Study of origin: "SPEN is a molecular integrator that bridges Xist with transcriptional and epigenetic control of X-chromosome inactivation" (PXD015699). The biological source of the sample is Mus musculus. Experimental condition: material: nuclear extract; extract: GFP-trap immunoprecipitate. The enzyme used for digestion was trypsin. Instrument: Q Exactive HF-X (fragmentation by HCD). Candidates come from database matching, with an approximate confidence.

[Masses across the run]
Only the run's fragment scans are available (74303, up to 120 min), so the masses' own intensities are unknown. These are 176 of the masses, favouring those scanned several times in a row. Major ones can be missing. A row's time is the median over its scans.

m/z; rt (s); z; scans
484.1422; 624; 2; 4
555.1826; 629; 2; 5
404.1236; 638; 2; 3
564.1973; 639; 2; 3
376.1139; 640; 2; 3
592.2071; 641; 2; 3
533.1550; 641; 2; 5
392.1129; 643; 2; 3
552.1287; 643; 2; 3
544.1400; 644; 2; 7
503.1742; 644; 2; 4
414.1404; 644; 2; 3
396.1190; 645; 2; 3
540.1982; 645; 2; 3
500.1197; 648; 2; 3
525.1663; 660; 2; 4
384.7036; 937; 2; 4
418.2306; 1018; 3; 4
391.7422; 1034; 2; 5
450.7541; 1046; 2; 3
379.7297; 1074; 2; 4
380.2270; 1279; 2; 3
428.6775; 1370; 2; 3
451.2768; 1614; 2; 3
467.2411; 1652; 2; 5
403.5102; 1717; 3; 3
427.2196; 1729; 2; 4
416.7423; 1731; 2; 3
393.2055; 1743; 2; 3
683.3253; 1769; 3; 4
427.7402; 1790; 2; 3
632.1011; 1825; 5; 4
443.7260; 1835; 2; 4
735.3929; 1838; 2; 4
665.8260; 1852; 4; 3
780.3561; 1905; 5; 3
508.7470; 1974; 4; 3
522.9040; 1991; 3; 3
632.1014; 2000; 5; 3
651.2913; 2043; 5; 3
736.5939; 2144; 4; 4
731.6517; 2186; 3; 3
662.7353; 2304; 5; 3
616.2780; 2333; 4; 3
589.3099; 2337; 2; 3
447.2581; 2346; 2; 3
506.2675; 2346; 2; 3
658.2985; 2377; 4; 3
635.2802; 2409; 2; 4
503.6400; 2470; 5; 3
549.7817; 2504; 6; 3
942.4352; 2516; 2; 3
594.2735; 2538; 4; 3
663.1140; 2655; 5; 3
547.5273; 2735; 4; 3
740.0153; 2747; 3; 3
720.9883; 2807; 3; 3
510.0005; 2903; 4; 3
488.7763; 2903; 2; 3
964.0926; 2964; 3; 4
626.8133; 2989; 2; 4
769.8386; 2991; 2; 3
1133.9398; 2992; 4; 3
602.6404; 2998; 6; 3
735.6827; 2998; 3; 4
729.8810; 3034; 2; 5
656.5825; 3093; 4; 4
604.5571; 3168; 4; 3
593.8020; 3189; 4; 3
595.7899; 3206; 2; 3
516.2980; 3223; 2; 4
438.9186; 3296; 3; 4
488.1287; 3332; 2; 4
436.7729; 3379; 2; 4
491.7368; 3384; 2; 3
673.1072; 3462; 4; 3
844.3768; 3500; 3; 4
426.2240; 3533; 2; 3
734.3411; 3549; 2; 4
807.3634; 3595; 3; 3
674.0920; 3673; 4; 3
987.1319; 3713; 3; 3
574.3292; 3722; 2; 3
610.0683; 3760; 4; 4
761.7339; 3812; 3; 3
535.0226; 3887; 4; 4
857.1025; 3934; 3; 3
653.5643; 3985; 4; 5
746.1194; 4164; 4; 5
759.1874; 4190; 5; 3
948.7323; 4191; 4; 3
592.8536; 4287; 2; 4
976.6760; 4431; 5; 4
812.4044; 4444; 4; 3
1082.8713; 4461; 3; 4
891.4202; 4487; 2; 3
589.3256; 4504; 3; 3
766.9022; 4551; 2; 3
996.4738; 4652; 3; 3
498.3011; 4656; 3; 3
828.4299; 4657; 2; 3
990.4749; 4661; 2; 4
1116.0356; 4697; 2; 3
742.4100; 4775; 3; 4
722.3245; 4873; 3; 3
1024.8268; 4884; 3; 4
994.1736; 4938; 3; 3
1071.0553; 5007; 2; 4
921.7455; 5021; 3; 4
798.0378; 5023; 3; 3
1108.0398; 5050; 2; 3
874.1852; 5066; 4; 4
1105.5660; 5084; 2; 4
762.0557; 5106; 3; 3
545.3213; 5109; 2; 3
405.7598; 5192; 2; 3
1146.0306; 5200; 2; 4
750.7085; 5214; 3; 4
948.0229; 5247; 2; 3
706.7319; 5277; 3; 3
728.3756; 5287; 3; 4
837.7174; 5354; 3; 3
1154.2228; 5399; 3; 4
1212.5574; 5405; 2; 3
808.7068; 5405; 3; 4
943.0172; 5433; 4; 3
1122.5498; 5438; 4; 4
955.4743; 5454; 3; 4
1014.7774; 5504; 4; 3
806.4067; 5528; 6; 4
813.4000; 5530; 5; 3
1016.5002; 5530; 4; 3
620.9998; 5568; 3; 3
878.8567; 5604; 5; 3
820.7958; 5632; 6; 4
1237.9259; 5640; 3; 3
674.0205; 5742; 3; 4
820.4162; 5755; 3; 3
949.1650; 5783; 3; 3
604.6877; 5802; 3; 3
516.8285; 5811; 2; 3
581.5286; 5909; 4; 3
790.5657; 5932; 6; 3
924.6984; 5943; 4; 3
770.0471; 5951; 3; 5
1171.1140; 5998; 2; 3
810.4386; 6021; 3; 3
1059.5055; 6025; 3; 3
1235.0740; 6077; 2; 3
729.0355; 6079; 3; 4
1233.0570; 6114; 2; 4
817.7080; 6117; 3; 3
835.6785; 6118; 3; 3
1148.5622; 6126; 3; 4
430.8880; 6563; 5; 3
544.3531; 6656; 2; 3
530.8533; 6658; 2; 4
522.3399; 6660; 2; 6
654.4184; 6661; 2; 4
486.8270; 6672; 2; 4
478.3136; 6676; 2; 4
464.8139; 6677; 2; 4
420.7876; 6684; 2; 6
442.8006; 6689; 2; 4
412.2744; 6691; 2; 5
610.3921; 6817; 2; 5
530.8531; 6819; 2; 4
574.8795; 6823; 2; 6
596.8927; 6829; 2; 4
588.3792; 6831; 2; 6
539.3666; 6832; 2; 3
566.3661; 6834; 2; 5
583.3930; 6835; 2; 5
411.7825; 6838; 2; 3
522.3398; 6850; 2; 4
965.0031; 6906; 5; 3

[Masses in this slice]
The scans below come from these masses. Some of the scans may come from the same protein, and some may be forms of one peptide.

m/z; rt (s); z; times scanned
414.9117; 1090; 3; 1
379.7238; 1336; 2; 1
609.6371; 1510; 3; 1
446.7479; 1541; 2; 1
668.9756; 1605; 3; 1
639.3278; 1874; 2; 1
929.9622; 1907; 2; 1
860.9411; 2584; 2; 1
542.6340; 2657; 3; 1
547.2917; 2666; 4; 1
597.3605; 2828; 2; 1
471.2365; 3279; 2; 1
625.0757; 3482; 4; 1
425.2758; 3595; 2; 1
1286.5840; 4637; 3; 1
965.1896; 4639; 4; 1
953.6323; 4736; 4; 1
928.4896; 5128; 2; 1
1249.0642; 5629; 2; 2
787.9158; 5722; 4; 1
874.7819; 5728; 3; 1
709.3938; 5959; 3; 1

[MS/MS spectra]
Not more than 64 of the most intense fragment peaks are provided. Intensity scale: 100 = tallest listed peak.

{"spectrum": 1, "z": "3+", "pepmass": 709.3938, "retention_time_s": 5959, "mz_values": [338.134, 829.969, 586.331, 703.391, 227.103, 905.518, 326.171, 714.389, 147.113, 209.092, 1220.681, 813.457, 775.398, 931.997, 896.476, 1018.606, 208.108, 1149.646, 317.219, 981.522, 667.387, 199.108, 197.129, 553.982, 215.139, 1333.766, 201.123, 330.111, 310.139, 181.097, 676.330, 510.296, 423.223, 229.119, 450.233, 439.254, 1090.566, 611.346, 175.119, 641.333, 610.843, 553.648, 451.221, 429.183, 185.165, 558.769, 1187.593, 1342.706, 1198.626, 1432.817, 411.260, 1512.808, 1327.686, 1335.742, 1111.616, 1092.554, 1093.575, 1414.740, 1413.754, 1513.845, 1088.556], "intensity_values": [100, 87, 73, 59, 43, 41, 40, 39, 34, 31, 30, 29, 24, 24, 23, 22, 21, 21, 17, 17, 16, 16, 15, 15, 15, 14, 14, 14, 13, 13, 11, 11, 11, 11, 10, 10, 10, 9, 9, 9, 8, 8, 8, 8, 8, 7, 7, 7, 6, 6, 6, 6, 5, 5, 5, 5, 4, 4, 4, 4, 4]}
Possible identities: {"QPELPEVIAMLGFRLDAVK": "99%"}
Protein: Catenin delta-1 (Ctnnd1, P30999)
Fragment ions:
mz,ion
147.113,y1
317.219,y3
905.518,y8
1018.606,y9
1149.646,y10
1220.681,y11
610.843,y11^2
1333.766,y12
667.387,y12^2
829.969,y15^2
208.108,b2-H2O
209.092,b2-NH3
338.134,b3-NH3
450.233,b4-H2O
451.221,b4-NH3
676.330,b6-H2O
775.398,b7-H2O
1090.566,b10-H2O
896.476,b16-H2O^2
931.997,b17-H2O^2
981.522,b18-H2O^2
703.391,prec-H2O^3
199.108,int PE-CO
201.123,int EV-CO
227.103,int PE
229.119,int EV
326.171,int PEV
439.254,int LPEV
641.333,int PEVIAM
611.346,y11^2 iso1

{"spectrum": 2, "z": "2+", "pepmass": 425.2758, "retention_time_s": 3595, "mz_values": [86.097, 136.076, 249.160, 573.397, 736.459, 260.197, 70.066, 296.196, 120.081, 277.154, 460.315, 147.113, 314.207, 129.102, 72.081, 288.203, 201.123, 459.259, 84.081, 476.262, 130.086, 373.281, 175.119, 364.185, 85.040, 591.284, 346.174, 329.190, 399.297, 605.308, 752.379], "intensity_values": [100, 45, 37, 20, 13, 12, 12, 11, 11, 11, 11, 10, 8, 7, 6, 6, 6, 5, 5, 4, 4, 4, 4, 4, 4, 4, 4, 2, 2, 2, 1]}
Possible identities: {"IYISLLK": "99%"}
Protein: Catenin delta-1 (Ctnnd1, P30999)
Fragment ions:
mz,ion
147.113,y1
260.197,y2
373.281,y3
460.315,y4
573.397,y5
736.459,y6
277.154,b2
129.102,y1-H2O
130.086,y1-NH3
459.259,b4-H2O
249.160,a2
201.123,int IS
296.196,int ISL-H2O
314.207,int ISL
346.174,int YIS-H2O
364.185,int YIS
84.081,immonium K-NH3
86.097,immonium L/I
136.076,immonium Y

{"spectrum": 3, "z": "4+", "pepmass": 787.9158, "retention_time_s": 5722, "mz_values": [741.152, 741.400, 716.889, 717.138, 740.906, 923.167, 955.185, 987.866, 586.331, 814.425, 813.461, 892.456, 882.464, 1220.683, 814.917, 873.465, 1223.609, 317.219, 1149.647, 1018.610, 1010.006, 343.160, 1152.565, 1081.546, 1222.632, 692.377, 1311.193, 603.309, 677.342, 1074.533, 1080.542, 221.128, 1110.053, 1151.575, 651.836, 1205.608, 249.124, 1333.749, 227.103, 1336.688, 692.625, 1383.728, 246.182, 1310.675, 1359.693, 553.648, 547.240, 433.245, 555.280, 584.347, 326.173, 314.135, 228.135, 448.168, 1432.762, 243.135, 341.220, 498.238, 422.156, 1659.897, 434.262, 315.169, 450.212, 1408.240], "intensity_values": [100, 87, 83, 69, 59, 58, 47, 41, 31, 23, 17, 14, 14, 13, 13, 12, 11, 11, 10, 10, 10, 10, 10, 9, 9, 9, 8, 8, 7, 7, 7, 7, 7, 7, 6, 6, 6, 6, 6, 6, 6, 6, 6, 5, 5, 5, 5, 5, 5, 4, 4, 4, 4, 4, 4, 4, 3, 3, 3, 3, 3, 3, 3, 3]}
Compared with scan 1, the neutral mass is about 1022.47 Da heavier. The peaks in common include that scan's y3, y9, y10 and y11.
Possible identities: {"GMPPPSNWRQPELPEVIAMLGFRLDAVK": "90%"}
Protein: Catenin delta-1 (Ctnnd1, P30999)
Fragment ions:
mz,ion
246.182,y2
317.219,y3
1018.610,y9
1149.647,y10
1220.683,y11
553.648,y15^3
1383.728,y24^2
955.185,y25^3
740.906,y26^4
741.152,y26^4 iso1
741.400,y26^4 iso2

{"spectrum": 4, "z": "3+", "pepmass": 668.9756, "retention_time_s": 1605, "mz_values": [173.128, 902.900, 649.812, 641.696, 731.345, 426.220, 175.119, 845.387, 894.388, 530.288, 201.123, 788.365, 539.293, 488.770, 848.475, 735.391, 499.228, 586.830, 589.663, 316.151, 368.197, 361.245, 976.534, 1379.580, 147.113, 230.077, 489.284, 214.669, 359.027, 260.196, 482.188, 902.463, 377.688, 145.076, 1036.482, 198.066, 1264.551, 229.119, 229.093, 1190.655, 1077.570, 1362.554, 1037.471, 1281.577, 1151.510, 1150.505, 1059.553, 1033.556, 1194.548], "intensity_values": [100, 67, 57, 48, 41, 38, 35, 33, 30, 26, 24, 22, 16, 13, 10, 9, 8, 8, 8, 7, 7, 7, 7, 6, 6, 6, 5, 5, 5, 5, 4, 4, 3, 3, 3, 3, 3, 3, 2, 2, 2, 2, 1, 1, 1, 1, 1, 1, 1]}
Possible identities: {"SLDNNYSTLNERGDHNR": "99%"}
Protein: Catenin delta-1 (Ctnnd1, P30999)
Fragment ions:
mz,ion
175.119,y1
426.220,y3
377.688,y6^2
499.228,y8^2
649.812,y11^2
731.345,y12^2
788.365,y13^2
845.387,y14^2
902.900,y15^2
201.123,b2
316.151,b3
894.388,y15-NH3^2
173.128,a2
229.093,int NN
229.119,int LD
230.077,int DN

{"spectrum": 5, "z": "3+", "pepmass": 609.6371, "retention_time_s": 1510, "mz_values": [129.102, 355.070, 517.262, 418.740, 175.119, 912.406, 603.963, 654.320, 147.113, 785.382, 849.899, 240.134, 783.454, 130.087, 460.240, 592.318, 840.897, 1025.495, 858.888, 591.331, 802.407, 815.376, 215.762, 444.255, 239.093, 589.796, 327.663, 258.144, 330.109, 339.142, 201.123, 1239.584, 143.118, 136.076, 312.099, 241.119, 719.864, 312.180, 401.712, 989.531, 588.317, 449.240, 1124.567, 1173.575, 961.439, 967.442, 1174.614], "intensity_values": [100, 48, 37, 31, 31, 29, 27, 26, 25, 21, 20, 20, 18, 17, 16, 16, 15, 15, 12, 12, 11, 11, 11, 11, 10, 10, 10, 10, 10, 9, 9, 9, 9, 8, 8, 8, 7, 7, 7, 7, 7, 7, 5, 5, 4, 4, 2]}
Possible identities: {"KEMAKDVIEEHGPSEK": "99%"}
Protein: RNA-binding protein FXR1 (Fxr1, Q61584)
Fragment ions:
mz,ion
147.113,y1
460.240,y4
517.262,y5
654.320,y6
327.663,y6^2
912.406,y8
1025.495,y9
1124.567,y10
1239.584,y11
719.864,y13^2
785.382,y14^2
849.899,y15^2
258.144,b2
588.317,b5
802.407,b7
401.712,b7^2
1173.575,b10
840.897,b15^2
129.102,y1-H2O
130.087,y1-NH3
240.134,b2-H2O
241.119,b2-NH3
603.963,prec-NH3^3

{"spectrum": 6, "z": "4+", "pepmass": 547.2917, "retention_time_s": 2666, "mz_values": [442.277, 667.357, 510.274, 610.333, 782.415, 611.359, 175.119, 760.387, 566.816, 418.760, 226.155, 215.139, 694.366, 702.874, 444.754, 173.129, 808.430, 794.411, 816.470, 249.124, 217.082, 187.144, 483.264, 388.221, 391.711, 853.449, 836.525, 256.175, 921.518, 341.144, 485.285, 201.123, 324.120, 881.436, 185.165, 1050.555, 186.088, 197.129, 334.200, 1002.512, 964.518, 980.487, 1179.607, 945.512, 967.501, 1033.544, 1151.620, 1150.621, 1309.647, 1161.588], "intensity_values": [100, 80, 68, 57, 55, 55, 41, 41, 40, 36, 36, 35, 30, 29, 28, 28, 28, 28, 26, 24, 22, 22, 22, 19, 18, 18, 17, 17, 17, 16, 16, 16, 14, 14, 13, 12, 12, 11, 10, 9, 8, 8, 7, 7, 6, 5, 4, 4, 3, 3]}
Possible identities: {"VRVSPQDANSLMANGTLTRR": "99%"}
Protein: Catenin delta-1 (Ctnnd1, P30999)
Fragment ions:
mz,ion
175.119,y1
444.754,y8^2
510.274,y9^2
566.816,y10^2
610.333,y11^2
667.357,y12^2
702.874,y13^2
760.387,y14^2
256.175,b2
442.277,b4
334.200,b6^2
782.415,b7
391.711,b7^2
853.449,b8
967.501,b9
1002.512,y9-NH3
694.366,y13-NH3^2
173.129,int SL-CO
186.088,int AN
187.144,int TL-CO
197.129,int TL-H2O
201.123,int SL
215.139,int TL
341.144,int PQD

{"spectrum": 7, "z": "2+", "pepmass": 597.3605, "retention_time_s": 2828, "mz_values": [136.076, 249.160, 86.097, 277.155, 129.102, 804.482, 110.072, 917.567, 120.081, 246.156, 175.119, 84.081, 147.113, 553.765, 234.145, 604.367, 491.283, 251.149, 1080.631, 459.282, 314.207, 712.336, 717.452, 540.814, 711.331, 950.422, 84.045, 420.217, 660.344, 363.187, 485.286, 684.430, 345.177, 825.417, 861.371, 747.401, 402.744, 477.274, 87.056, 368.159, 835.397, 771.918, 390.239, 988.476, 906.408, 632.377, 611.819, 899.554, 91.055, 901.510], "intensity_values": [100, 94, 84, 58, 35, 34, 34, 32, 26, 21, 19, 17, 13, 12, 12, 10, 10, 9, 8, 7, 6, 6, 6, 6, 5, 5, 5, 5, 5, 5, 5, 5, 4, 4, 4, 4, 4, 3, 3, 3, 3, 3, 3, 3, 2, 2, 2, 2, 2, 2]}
Against scan 2, this peptide measures about 344.17 Da heavier. Shared peaks include that scan's b2 and y1. Moved by the same mass: scan 2's y2 to 604.367 (y5 here), y3 to 717.452 (y6 here), y4 to 804.482 (y7 here), y5 to 917.567 (y8 here), y6 to 1080.631 (y9 here).
Possible identities: {"IYISLLKESK": "99%"}
Protein: Catenin delta-1 (Ctnnd1, P30999)
Fragment ions:
mz,ion
147.113,y1
234.145,y2
363.187,y3
491.283,y4
604.367,y5
717.452,y6
804.482,y7
402.744,y7^2
917.567,y8
459.282,y8^2
1080.631,y9
540.814,y9^2
277.155,b2
390.239,b3
477.274,b4
129.102,y1-H2O
345.177,y3-H2O
899.554,y8-H2O
249.160,a2
314.207,int ISL
84.045,immonium E-H2O
84.081,immonium K-NH3
86.097,immonium L/I
136.076,immonium Y

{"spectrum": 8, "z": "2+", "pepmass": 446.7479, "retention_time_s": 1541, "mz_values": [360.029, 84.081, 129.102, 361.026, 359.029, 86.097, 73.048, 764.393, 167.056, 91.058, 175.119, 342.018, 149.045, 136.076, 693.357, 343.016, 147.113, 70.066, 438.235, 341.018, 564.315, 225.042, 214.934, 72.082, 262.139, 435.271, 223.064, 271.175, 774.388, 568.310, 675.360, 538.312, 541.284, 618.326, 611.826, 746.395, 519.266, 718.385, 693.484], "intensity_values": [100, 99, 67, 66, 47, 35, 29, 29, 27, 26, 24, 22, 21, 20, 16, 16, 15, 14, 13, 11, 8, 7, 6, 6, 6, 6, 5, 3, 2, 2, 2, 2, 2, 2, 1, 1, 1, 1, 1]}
Possible identities: {"KAEEFLR": "99%"}
Protein: Origin recognition complex subunit 6 (Orc6, Q9WUJ8)
Fragment ions:
mz,ion
175.119,y1
435.271,y3
564.315,y4
693.357,y5
764.393,y6
718.385,b6
271.175,y2-NH3
438.235,prec-NH3^2
84.081,immonium K-NH3
86.097,immonium L/I

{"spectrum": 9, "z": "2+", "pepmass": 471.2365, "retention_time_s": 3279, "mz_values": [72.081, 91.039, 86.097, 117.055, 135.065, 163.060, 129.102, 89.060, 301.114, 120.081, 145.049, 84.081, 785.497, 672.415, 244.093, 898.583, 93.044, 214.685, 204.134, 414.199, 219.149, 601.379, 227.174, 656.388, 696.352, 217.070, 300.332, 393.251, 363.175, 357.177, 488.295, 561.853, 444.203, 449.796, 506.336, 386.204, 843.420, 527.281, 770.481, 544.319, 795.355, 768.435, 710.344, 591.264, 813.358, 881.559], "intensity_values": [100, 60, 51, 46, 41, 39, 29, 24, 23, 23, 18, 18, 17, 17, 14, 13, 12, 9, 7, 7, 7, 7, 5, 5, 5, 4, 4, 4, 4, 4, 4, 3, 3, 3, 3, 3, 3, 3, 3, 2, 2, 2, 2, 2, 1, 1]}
Possible identities: {"(+42.01)-MNRFFGK": "55%", "anything else": "45%"}
Protein: Charged multivesicular body protein 5 (Chmp5, Q9D7S9), if the peptide is right
Fragment ions:
mz,ion
204.134,y2
444.203,b3
591.264,b4
795.355,b6
129.102,y1-H2O
84.081,immonium K-NH3
120.081,immonium F
Probably mixed in: VGDQILLAIRGQK (3+), giving y4 488.295, y5 601.379, y6 672.415, y7 785.497, y8 898.583

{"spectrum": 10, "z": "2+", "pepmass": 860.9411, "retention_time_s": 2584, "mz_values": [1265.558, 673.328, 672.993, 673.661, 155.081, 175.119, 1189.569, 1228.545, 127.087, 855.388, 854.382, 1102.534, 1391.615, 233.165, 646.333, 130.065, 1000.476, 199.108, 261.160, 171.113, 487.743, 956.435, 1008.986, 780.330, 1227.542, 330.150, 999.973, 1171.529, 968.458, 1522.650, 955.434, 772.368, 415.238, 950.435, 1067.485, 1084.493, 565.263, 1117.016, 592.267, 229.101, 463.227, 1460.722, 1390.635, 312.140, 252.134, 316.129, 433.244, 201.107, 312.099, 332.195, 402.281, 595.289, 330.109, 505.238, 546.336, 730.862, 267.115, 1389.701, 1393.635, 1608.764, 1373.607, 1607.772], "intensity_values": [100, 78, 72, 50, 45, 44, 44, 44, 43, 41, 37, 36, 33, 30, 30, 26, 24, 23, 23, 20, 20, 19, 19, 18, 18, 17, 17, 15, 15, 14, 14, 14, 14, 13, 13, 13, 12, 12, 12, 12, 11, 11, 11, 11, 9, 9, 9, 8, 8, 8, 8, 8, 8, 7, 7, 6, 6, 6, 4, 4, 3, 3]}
Possible identities: {"FIATVSPEEETDKVR": "99%"}
Protein: Leucine-rich repeat and WD repeat-containing protein 1 (LRWD1, Q8BUI3)
Fragment ions:
mz,ion
175.119,y1
402.281,y3
1102.534,y9
1189.569,y10
595.289,y10^2
1389.701,y12
1460.722,y13
730.862,y13^2
261.160,b2
332.195,b3
433.244,b4
415.238,b4-H2O
233.165,a2
Probably mixed in: TPMYGSQTPMYGSGSR (2+), giving b2 199.108, b3 330.150, y5 463.227, y8 854.382, y9 955.434, y12 1227.542

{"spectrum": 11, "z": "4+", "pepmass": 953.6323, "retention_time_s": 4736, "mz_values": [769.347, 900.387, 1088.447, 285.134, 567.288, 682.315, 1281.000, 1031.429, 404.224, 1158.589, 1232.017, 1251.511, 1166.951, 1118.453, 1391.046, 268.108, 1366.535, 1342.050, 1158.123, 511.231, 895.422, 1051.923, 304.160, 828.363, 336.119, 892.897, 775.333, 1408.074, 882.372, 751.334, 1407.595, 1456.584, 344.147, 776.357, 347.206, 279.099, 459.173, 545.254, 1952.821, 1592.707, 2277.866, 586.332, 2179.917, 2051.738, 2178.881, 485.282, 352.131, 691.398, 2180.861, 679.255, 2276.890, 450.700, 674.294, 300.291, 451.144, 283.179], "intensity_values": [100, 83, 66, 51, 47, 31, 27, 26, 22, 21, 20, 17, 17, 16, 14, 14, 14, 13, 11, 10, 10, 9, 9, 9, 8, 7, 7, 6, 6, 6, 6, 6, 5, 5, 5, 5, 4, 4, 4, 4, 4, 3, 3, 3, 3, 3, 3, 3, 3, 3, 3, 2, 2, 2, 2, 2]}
Possible identities: {"FHPEPYGLEDDQRS(+79.97)MGYDDLDYGMMSDYGTAR": "80%", "anything else": "20%"}
Protein: Catenin delta-1 (Ctnnd1, P30999), if the peptide is right
Fragment ions:
mz,ion
347.206,y3
404.224,y4
567.288,y5
682.315,y6
769.347,y7
900.387,y8
450.700,y8^2
1031.429,y9
1088.447,y10
1251.511,y11
1366.535,y12
285.134,b2
511.231,b4
828.363,b7
1051.923,b17^2
1166.951,b19^2
1281.000,b21^2
1391.046,b23^2
751.334,y7-H2O
882.372,y8-H2O
892.897,b15-H3PO4^2
1232.017,b21-H3PO4^2
1342.050,b23-H3PO4^2
279.099,int YD
336.119,int GYD
344.147,int DDL
352.131,int MGY
451.144,int GYDD
459.173,int DDLD

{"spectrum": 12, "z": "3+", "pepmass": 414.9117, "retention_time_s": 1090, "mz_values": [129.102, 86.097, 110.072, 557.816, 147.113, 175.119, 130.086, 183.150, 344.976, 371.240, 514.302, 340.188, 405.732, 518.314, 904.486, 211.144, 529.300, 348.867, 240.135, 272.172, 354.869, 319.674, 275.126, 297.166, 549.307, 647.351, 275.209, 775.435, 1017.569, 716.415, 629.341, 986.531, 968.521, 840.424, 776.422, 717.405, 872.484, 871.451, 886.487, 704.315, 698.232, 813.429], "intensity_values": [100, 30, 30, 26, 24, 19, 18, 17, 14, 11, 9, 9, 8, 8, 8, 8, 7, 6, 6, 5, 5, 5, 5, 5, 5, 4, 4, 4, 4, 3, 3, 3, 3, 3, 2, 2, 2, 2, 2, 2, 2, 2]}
Possible identities: {"KPLEKEGWKK": "99%"}
Protein: Catenin delta-1 (Ctnnd1, P30999)
Fragment ions:
mz,ion
147.113,y1
275.209,y2
518.314,y4
647.351,y5
775.435,y6
904.486,y7
1017.569,y8
557.816,y9^2
968.521,b8
129.102,y1-H2O
130.086,y1-NH3
629.341,y5-H2O
886.487,y7-H2O
549.307,y9-NH3^2
340.188,int PLE
86.097,immonium L/I

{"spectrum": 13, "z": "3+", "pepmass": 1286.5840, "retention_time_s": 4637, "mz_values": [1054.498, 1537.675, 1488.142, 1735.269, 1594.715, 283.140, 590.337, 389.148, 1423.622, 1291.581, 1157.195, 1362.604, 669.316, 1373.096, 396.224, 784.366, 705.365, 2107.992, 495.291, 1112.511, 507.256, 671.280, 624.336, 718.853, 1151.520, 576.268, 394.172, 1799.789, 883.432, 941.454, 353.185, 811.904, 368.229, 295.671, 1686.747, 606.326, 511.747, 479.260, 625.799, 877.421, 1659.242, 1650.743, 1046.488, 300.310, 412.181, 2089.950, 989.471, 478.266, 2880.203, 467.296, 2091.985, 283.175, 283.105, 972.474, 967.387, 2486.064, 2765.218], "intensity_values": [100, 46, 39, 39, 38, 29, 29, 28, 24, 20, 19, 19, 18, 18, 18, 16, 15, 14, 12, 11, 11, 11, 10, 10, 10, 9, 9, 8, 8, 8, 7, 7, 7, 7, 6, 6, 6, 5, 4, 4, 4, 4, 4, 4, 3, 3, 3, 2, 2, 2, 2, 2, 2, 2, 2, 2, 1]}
Possible identities: {"MQEPGQIVETYTEEDPEGAMSVVSVETTDDGTTRR": "99%"}
Protein: Catenin delta-1 (Ctnnd1, P30999)
Fragment ions:
mz,ion
590.337,y5
295.671,y5^2
705.365,y6
353.185,y6^2
511.747,y9^2
1151.520,y10
576.268,y10^2
625.799,y11^2
669.316,y12^2
718.853,y13^2
811.904,y15^2
877.421,y16^2
941.454,y18^2
2107.992,y20
1054.498,y20^2
1291.581,y24^2
1373.096,y25^2
1423.622,y26^2
1488.142,y27^2
1537.675,y28^2
1686.747,y31^2
1735.269,y32^2
1157.195,y32^3
1799.789,y33^2
389.148,b3
671.280,b6
784.366,b7
883.432,b8
2089.950,y20-H2O
283.140,int PGQ
396.224,int PGQI
412.181,int QEPG
495.291,int PGQIV
624.336,int PGQIVE

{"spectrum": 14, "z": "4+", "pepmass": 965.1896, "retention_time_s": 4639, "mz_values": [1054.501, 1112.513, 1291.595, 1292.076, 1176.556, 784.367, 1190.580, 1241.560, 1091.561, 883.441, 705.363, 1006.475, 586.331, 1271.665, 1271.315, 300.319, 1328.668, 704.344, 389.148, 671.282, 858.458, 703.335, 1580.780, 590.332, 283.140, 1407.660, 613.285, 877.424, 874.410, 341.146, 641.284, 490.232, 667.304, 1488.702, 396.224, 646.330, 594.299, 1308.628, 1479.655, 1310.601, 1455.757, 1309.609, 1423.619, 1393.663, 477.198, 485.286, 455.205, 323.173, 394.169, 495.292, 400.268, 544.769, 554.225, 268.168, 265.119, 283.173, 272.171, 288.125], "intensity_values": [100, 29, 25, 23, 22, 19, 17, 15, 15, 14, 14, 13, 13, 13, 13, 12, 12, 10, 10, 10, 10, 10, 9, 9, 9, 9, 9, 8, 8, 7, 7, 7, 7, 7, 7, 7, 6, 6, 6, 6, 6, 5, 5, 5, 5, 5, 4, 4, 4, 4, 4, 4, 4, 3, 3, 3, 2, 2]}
Same neutral mass as scan 13, in a different charge state and at about the same time. Recurring here: scan 13's b7, b8, y5, y6, y16^2, y20^2, y24^2 and y26^2.
Possible identities: {"MQEPGQIVETYTEEDPEGAMSVVSVETTDDGTTRR": "90%"}
Protein: Catenin delta-1 (Ctnnd1, P30999)
Fragment ions:
mz,ion
590.332,y5
705.363,y6
877.424,y16^2
1054.501,y20^2
703.335,y20^3
1176.556,y22^2
1291.595,y24^2
1423.619,y26^2
389.148,b3
671.282,b6
784.367,b7
883.441,b8
1479.655,y27-NH3^2
265.119,int TY
283.140,int PGQ
396.224,int PGQI
495.292,int PGQIV

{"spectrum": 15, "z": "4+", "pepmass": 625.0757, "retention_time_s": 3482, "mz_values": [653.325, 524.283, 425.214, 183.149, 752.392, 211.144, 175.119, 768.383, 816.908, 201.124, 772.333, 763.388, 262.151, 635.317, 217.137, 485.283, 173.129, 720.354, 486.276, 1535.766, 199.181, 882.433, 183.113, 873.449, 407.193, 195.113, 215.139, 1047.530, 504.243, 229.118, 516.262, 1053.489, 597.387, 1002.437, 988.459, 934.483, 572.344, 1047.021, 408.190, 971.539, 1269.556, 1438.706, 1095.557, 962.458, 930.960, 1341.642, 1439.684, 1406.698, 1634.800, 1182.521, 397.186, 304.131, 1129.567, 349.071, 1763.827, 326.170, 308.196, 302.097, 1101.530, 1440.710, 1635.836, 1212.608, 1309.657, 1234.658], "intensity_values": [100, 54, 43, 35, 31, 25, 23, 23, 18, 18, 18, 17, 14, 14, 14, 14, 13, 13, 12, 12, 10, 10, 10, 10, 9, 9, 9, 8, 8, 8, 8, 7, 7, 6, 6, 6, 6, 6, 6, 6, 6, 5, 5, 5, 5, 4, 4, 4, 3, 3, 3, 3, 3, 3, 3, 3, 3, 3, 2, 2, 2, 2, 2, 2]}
Possible identities: {"LPPPPDIKKEISEGDEVEVYSR": "99%"}
Protein: RNA-binding protein FXR1 (Fxr1, Q61584)
Fragment ions:
mz,ion
175.119,y1
262.151,y2
425.214,y3
524.283,y4
653.325,y5
752.392,y6
1053.489,y9
1182.521,y10
1269.556,y11
1047.021,y18^2
1095.557,y19^2
211.144,b2
308.196,b3
873.449,b16^2
408.190,y3-NH3
635.317,y5-H2O
183.149,a2
173.129,int IS-CO
183.113,int IS-H2O
195.113,int PP
201.124,int IS
229.118,int DI
302.097,int EGD
326.170,int PDI
407.193,int PPPD
504.243,int PPPPD
1047.530,y18^2 iso1

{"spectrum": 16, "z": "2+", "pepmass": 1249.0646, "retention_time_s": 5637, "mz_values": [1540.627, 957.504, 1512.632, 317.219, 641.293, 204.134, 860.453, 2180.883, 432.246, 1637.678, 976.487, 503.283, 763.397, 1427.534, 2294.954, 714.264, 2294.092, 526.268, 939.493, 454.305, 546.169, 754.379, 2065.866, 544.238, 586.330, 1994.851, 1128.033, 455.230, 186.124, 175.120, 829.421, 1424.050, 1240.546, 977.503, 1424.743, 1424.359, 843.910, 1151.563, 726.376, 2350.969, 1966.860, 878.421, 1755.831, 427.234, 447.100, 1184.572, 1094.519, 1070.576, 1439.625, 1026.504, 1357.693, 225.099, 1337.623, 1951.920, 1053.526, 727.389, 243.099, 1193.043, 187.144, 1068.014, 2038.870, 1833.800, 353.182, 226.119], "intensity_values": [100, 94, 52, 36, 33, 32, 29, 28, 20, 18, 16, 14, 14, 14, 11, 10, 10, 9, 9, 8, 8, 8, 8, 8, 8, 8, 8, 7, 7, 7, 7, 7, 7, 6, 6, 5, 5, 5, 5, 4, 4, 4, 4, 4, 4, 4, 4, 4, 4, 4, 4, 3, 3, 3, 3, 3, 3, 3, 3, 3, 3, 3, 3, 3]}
Possible identities: {"AECCVPVCPRPM(+15.99)CIPPPYADLGK + a sodium ion in place of a proton (+21.982 Da) (site open)": "40%", "anything else": "60%"}
Protein: Non-selective voltage-gated ion channel VDAC2 (Vdac2, Q60930), if the peptide is right
Fragment ions:
mz,ion
204.134,y2
317.219,y3
432.246,y4
503.283,y5
763.397,y7
860.453,y8
957.504,y9
1070.576,y10
1427.534,b13
714.264,b13^2
1540.627,b14
1637.678,b15
1994.851,b18
2065.866,b19
2180.883,b20
186.124,y2-H2O
939.493,y9-H2O
1755.831,y16-H2O
878.421,y16-H2O^2
976.487,y18-H2O^2
1026.504,y19-NH3^2
1512.632,a14
1966.860,a18
1240.546,prec-NH3^2
455.230,int PPPY
526.268,int PPPYA
544.238,int PPYAD
641.293,int PPPYAD

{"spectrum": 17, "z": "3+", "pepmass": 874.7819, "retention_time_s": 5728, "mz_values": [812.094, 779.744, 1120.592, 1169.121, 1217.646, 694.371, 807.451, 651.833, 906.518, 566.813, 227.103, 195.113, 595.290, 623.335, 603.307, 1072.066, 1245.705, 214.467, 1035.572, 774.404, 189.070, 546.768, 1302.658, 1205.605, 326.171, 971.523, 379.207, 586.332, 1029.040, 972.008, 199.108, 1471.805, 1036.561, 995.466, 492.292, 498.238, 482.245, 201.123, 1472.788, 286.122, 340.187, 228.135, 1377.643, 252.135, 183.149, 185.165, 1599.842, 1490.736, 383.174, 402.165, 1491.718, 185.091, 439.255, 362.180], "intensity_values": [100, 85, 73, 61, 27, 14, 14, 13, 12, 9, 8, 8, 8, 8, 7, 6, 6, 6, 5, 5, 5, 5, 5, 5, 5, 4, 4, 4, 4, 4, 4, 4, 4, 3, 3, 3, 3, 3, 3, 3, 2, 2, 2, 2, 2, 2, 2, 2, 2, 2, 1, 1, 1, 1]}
Relative to scan 3, the neutral mass is about 526.31 Da lighter. Moved by the same mass, divided by the ion's charge: scan 3's y9 to 492.292 (y4 here), y10 to 623.335 (y5 here), y11 to 694.371 (y6 here), y24^2 to 1120.592 (y19^2 here), y25^3 to 779.744 (y20^3 here).
Possible identities: {"GMPPPSNWRQPELPEVIAMLGFR": "99%"}
Protein: Catenin delta-1 (Ctnnd1, P30999)
Fragment ions:
mz,ion
379.207,y3
492.292,y4
623.335,y5
694.371,y6
807.451,y7
906.518,y8
1035.572,y9
566.813,y10^2
1245.705,y11
1471.805,y13
1599.842,y14
971.523,y16^2
1072.066,y18^2
1120.592,y19^2
1169.121,y20^2
779.744,y20^3
1217.646,y21^2
812.094,y21^3
189.070,b2
286.122,b3
383.174,b4
1377.643,b12
1490.736,b13
362.180,y3-NH3
185.091,int PS
195.113,int PP
199.108,int PE-CO
227.103,int PE
326.171,int PEV
340.187,int PEL
439.255,int LPEV

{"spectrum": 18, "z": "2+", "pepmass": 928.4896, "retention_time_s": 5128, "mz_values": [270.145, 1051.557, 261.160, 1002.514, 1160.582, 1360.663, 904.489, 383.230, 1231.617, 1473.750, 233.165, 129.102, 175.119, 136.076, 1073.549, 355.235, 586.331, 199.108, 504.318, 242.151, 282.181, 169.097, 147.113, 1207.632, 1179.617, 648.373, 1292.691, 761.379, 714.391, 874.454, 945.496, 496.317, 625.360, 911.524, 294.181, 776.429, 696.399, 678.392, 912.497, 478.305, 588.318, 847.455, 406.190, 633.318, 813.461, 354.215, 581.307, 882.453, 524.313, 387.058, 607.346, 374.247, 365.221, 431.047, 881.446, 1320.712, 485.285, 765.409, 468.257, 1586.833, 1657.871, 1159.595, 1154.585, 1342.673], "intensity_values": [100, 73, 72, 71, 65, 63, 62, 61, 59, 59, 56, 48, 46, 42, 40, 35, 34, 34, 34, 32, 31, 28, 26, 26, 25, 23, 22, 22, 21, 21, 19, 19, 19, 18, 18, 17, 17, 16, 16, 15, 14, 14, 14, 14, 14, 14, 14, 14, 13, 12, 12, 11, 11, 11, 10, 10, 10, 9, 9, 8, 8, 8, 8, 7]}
Possible identities: {"TPAILEASAGAIQNLCAGR": "99%"}
Protein: Catenin delta-1 (Ctnnd1, P30999)
Fragment ions:
mz,ion
175.119,y1
406.190,y4
633.318,y6
761.379,y7
874.454,y8
945.496,y9
1002.514,y10
1073.549,y11
1160.582,y12
1231.617,y13
1360.663,y14
1473.750,y15
1586.833,y16
1657.871,y17
199.108,b2
270.145,b3
383.230,b4
496.317,b5
625.360,b6
696.399,b7
1342.673,y14-H2O
365.221,b4-H2O
478.305,b5-H2O
607.346,b6-H2O
678.392,b7-H2O
765.409,b8-H2O
242.151,a3
355.235,a4
169.097,int PA
282.181,int PAI
524.313,int PAILE

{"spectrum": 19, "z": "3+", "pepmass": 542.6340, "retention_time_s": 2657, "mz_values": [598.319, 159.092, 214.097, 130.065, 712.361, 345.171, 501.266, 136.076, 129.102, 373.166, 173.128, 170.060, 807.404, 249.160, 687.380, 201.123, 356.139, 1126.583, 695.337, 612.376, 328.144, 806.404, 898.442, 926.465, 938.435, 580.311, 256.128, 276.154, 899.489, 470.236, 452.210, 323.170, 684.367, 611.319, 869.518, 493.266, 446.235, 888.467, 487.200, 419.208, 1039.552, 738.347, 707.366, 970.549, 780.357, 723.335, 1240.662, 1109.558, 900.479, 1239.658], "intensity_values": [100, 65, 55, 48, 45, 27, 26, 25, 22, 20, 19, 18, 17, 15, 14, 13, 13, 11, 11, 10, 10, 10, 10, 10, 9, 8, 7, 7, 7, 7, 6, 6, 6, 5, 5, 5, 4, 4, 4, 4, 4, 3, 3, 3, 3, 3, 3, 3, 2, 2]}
Possible identities: {"VSSIISLNQGTHIEK": "90%"}
Protein: C2H2-type domain-containing protein (Zfp979, A6H6F1)
Fragment ions:
mz,ion
276.154,y2
684.367,y6
926.465,y8
1039.552,y9
1126.583,y10
1239.658,y11
129.102,y1-H2O
1109.558,y10-NH3
256.128,b3-H2O
1240.662,y11 iso1
Probably mixed in: WWNPPQEK (2+), giving b2 373.166, y4 501.266, y5 598.319, y6 712.361, y7 898.442

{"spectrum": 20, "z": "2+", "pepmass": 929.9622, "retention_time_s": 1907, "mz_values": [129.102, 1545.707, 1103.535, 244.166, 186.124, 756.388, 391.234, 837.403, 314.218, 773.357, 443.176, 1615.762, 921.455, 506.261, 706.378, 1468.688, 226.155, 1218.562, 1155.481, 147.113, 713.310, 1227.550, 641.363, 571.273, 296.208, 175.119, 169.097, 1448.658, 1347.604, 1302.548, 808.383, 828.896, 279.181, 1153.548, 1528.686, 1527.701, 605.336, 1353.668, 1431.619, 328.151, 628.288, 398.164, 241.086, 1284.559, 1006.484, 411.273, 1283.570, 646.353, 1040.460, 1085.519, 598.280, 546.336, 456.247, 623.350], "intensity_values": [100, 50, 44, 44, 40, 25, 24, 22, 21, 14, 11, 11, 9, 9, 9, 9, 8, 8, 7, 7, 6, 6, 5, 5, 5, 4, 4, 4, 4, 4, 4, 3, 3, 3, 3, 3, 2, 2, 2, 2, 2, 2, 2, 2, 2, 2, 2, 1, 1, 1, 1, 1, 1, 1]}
Possible identities: {"GKKPTEDPANDTVDFPK": "99%"}
Protein: Catenin delta-1 (Ctnnd1, P30999)
Fragment ions:
mz,ion
147.113,y1
244.166,y2
391.234,y3
506.261,y4
706.378,y6
1006.484,y9
1103.535,y10
1218.562,y11
1347.604,y12
1448.658,y13
1545.707,y14
773.357,y14^2
837.403,y15^2
186.124,b2
314.218,b3
411.273,b4
641.363,b6
756.388,b7
1153.548,b11
1353.668,b13
1468.688,b14
1615.762,b15
808.383,b15^2
129.102,y1-H2O
226.155,y2-H2O
1085.519,y10-H2O
1431.619,y13-NH3
1527.701,y14-H2O
1528.686,y14-NH3
828.896,y15-NH3^2
169.097,b2-NH3
296.208,b3-H2O
623.350,b6-H2O
921.455,prec-NH3^2
328.151,int PTE
398.164,int DPAN
443.176,int PTED
456.247,int KPTE
598.280,int PANDTV

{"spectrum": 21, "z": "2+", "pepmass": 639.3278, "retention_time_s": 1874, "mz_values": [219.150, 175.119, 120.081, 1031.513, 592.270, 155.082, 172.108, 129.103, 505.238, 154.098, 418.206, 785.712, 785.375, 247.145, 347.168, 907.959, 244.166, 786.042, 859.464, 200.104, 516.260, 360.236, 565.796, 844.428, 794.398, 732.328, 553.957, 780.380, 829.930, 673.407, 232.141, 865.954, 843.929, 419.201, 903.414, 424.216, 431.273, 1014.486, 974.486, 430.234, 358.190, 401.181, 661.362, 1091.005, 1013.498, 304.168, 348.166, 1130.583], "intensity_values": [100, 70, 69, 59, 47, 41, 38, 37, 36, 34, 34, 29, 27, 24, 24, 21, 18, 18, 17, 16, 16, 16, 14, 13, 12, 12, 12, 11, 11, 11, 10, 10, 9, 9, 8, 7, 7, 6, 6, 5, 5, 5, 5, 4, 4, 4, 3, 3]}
Possible identities: {"FVGDADLERQK": "99%"}
Protein: Catenin delta-1 (Ctnnd1, P30999)
Fragment ions:
mz,ion
431.273,y3
673.407,y5
859.464,y7
430.234,y7^2
974.486,y8
1031.513,y9
516.260,y9^2
1130.583,y10
565.796,y10^2
247.145,b2
304.168,b3
129.103,y1-H2O
1013.498,y9-H2O
1014.486,y9-NH3
401.181,b4-H2O
219.150,a2
120.081,immonium F

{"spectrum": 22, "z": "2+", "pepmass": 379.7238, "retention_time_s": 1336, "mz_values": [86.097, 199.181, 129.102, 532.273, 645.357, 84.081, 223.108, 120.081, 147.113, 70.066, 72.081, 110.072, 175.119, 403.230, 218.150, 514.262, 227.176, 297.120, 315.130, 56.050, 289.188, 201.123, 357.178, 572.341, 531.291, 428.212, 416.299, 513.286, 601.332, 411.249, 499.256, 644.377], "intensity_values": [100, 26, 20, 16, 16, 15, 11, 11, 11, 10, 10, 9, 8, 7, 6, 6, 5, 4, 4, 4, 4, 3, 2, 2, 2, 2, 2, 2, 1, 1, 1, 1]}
Possible identities: {"ILENAAK": "99%"}
Protein: Origin recognition complex subunit 6 (Orc6, Q9WUJ8)
Fragment ions:
mz,ion
147.113,y1
218.150,y2
289.188,y3
403.230,y4
532.273,y5
645.357,y6
227.176,b2
129.102,y1-H2O
201.123,y2-NH3
514.262,y5-H2O
199.181,a2
297.120,int ENA-H2O
315.130,int ENA
357.178,int LEN
428.212,int LENA
84.081,immonium K-NH3
86.097,immonium L/I

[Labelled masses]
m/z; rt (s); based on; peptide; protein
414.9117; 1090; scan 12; KPLEKEGWKK; Ctnnd1
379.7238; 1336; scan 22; ILENAAK; Orc6
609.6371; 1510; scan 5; KEMAKDVIEEHGPSEK; Fxr1
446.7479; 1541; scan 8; KAEEFLR; Orc6
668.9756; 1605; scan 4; SLDNNYSTLNERGDHNR; Ctnnd1
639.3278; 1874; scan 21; FVGDADLERQK; Ctnnd1
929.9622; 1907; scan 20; GKKPTEDPANDTVDFPK; Ctnnd1
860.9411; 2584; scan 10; FIATVSPEEETDKVR; LRWD1
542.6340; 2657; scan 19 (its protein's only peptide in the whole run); VSSIISLNQGTHIEK; Zfp979 (rests on one peptide)
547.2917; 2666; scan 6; VRVSPQDANSLMANGTLTRR; Ctnnd1
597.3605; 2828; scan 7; IYISLLKESK; Ctnnd1
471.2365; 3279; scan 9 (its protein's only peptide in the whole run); (+42.01)-MNRFFGK (uncertain); Chmp5, if the peptide is right (rests on one peptide)
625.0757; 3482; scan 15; LPPPPDIKKEISEGDEVEVYSR; Fxr1
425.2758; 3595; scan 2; IYISLLK; Ctnnd1
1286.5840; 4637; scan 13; MQEPGQIVETYTEEDPEGAMSVVSVETTDDGTTRR; Ctnnd1
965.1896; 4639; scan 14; MQEPGQIVETYTEEDPEGAMSVVSVETTDDGTTRR; Ctnnd1
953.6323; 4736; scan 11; FHPEPYGLEDDQRS(+79.97)MGYDDLDYGMMSDYGTAR (uncertain); Ctnnd1, if the peptide is right
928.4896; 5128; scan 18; TPAILEASAGAIQNLCAGR; Ctnnd1
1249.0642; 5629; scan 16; AECCVPVCPRPM(+15.99)CIPPPYADLGK and a sodium ion in place of a proton (+21.982 Da), position not fixed by the fragments (only a guess); Vdac2, if the peptide is right
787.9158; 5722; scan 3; GMPPPSNWRQPELPEVIAMLGFRLDAVK; Ctnnd1
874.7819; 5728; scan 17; GMPPPSNWRQPELPEVIAMLGFR; Ctnnd1
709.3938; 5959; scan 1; QPELPEVIAMLGFRLDAVK; Ctnnd1

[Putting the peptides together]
- Scans 1, 2, 3, 4, 6, 7, 12, 13, 14, 17, 18, 20 and 21: 12 peptides of Catenin delta-1 (Ctnnd1, P30999). These scans cover residues 44-63, 69-79, 102-136, 356-383, 632-648, 667-695, 837-846 and 899-915 of its 938 residues. Scan 11 may belong here too.
- Scans 5 and 15: 2 peptides of RNA-binding protein FXR1 (Fxr1, Q61584). These scans cover residues 49-70 and 619-634 of its 677 residues.
- Scans 8 and 22: 2 peptides of Origin recognition complex subunit 6 (Orc6, Q9WUJ8). These scans cover residues 23-29 and 249-255 of its 262 residues.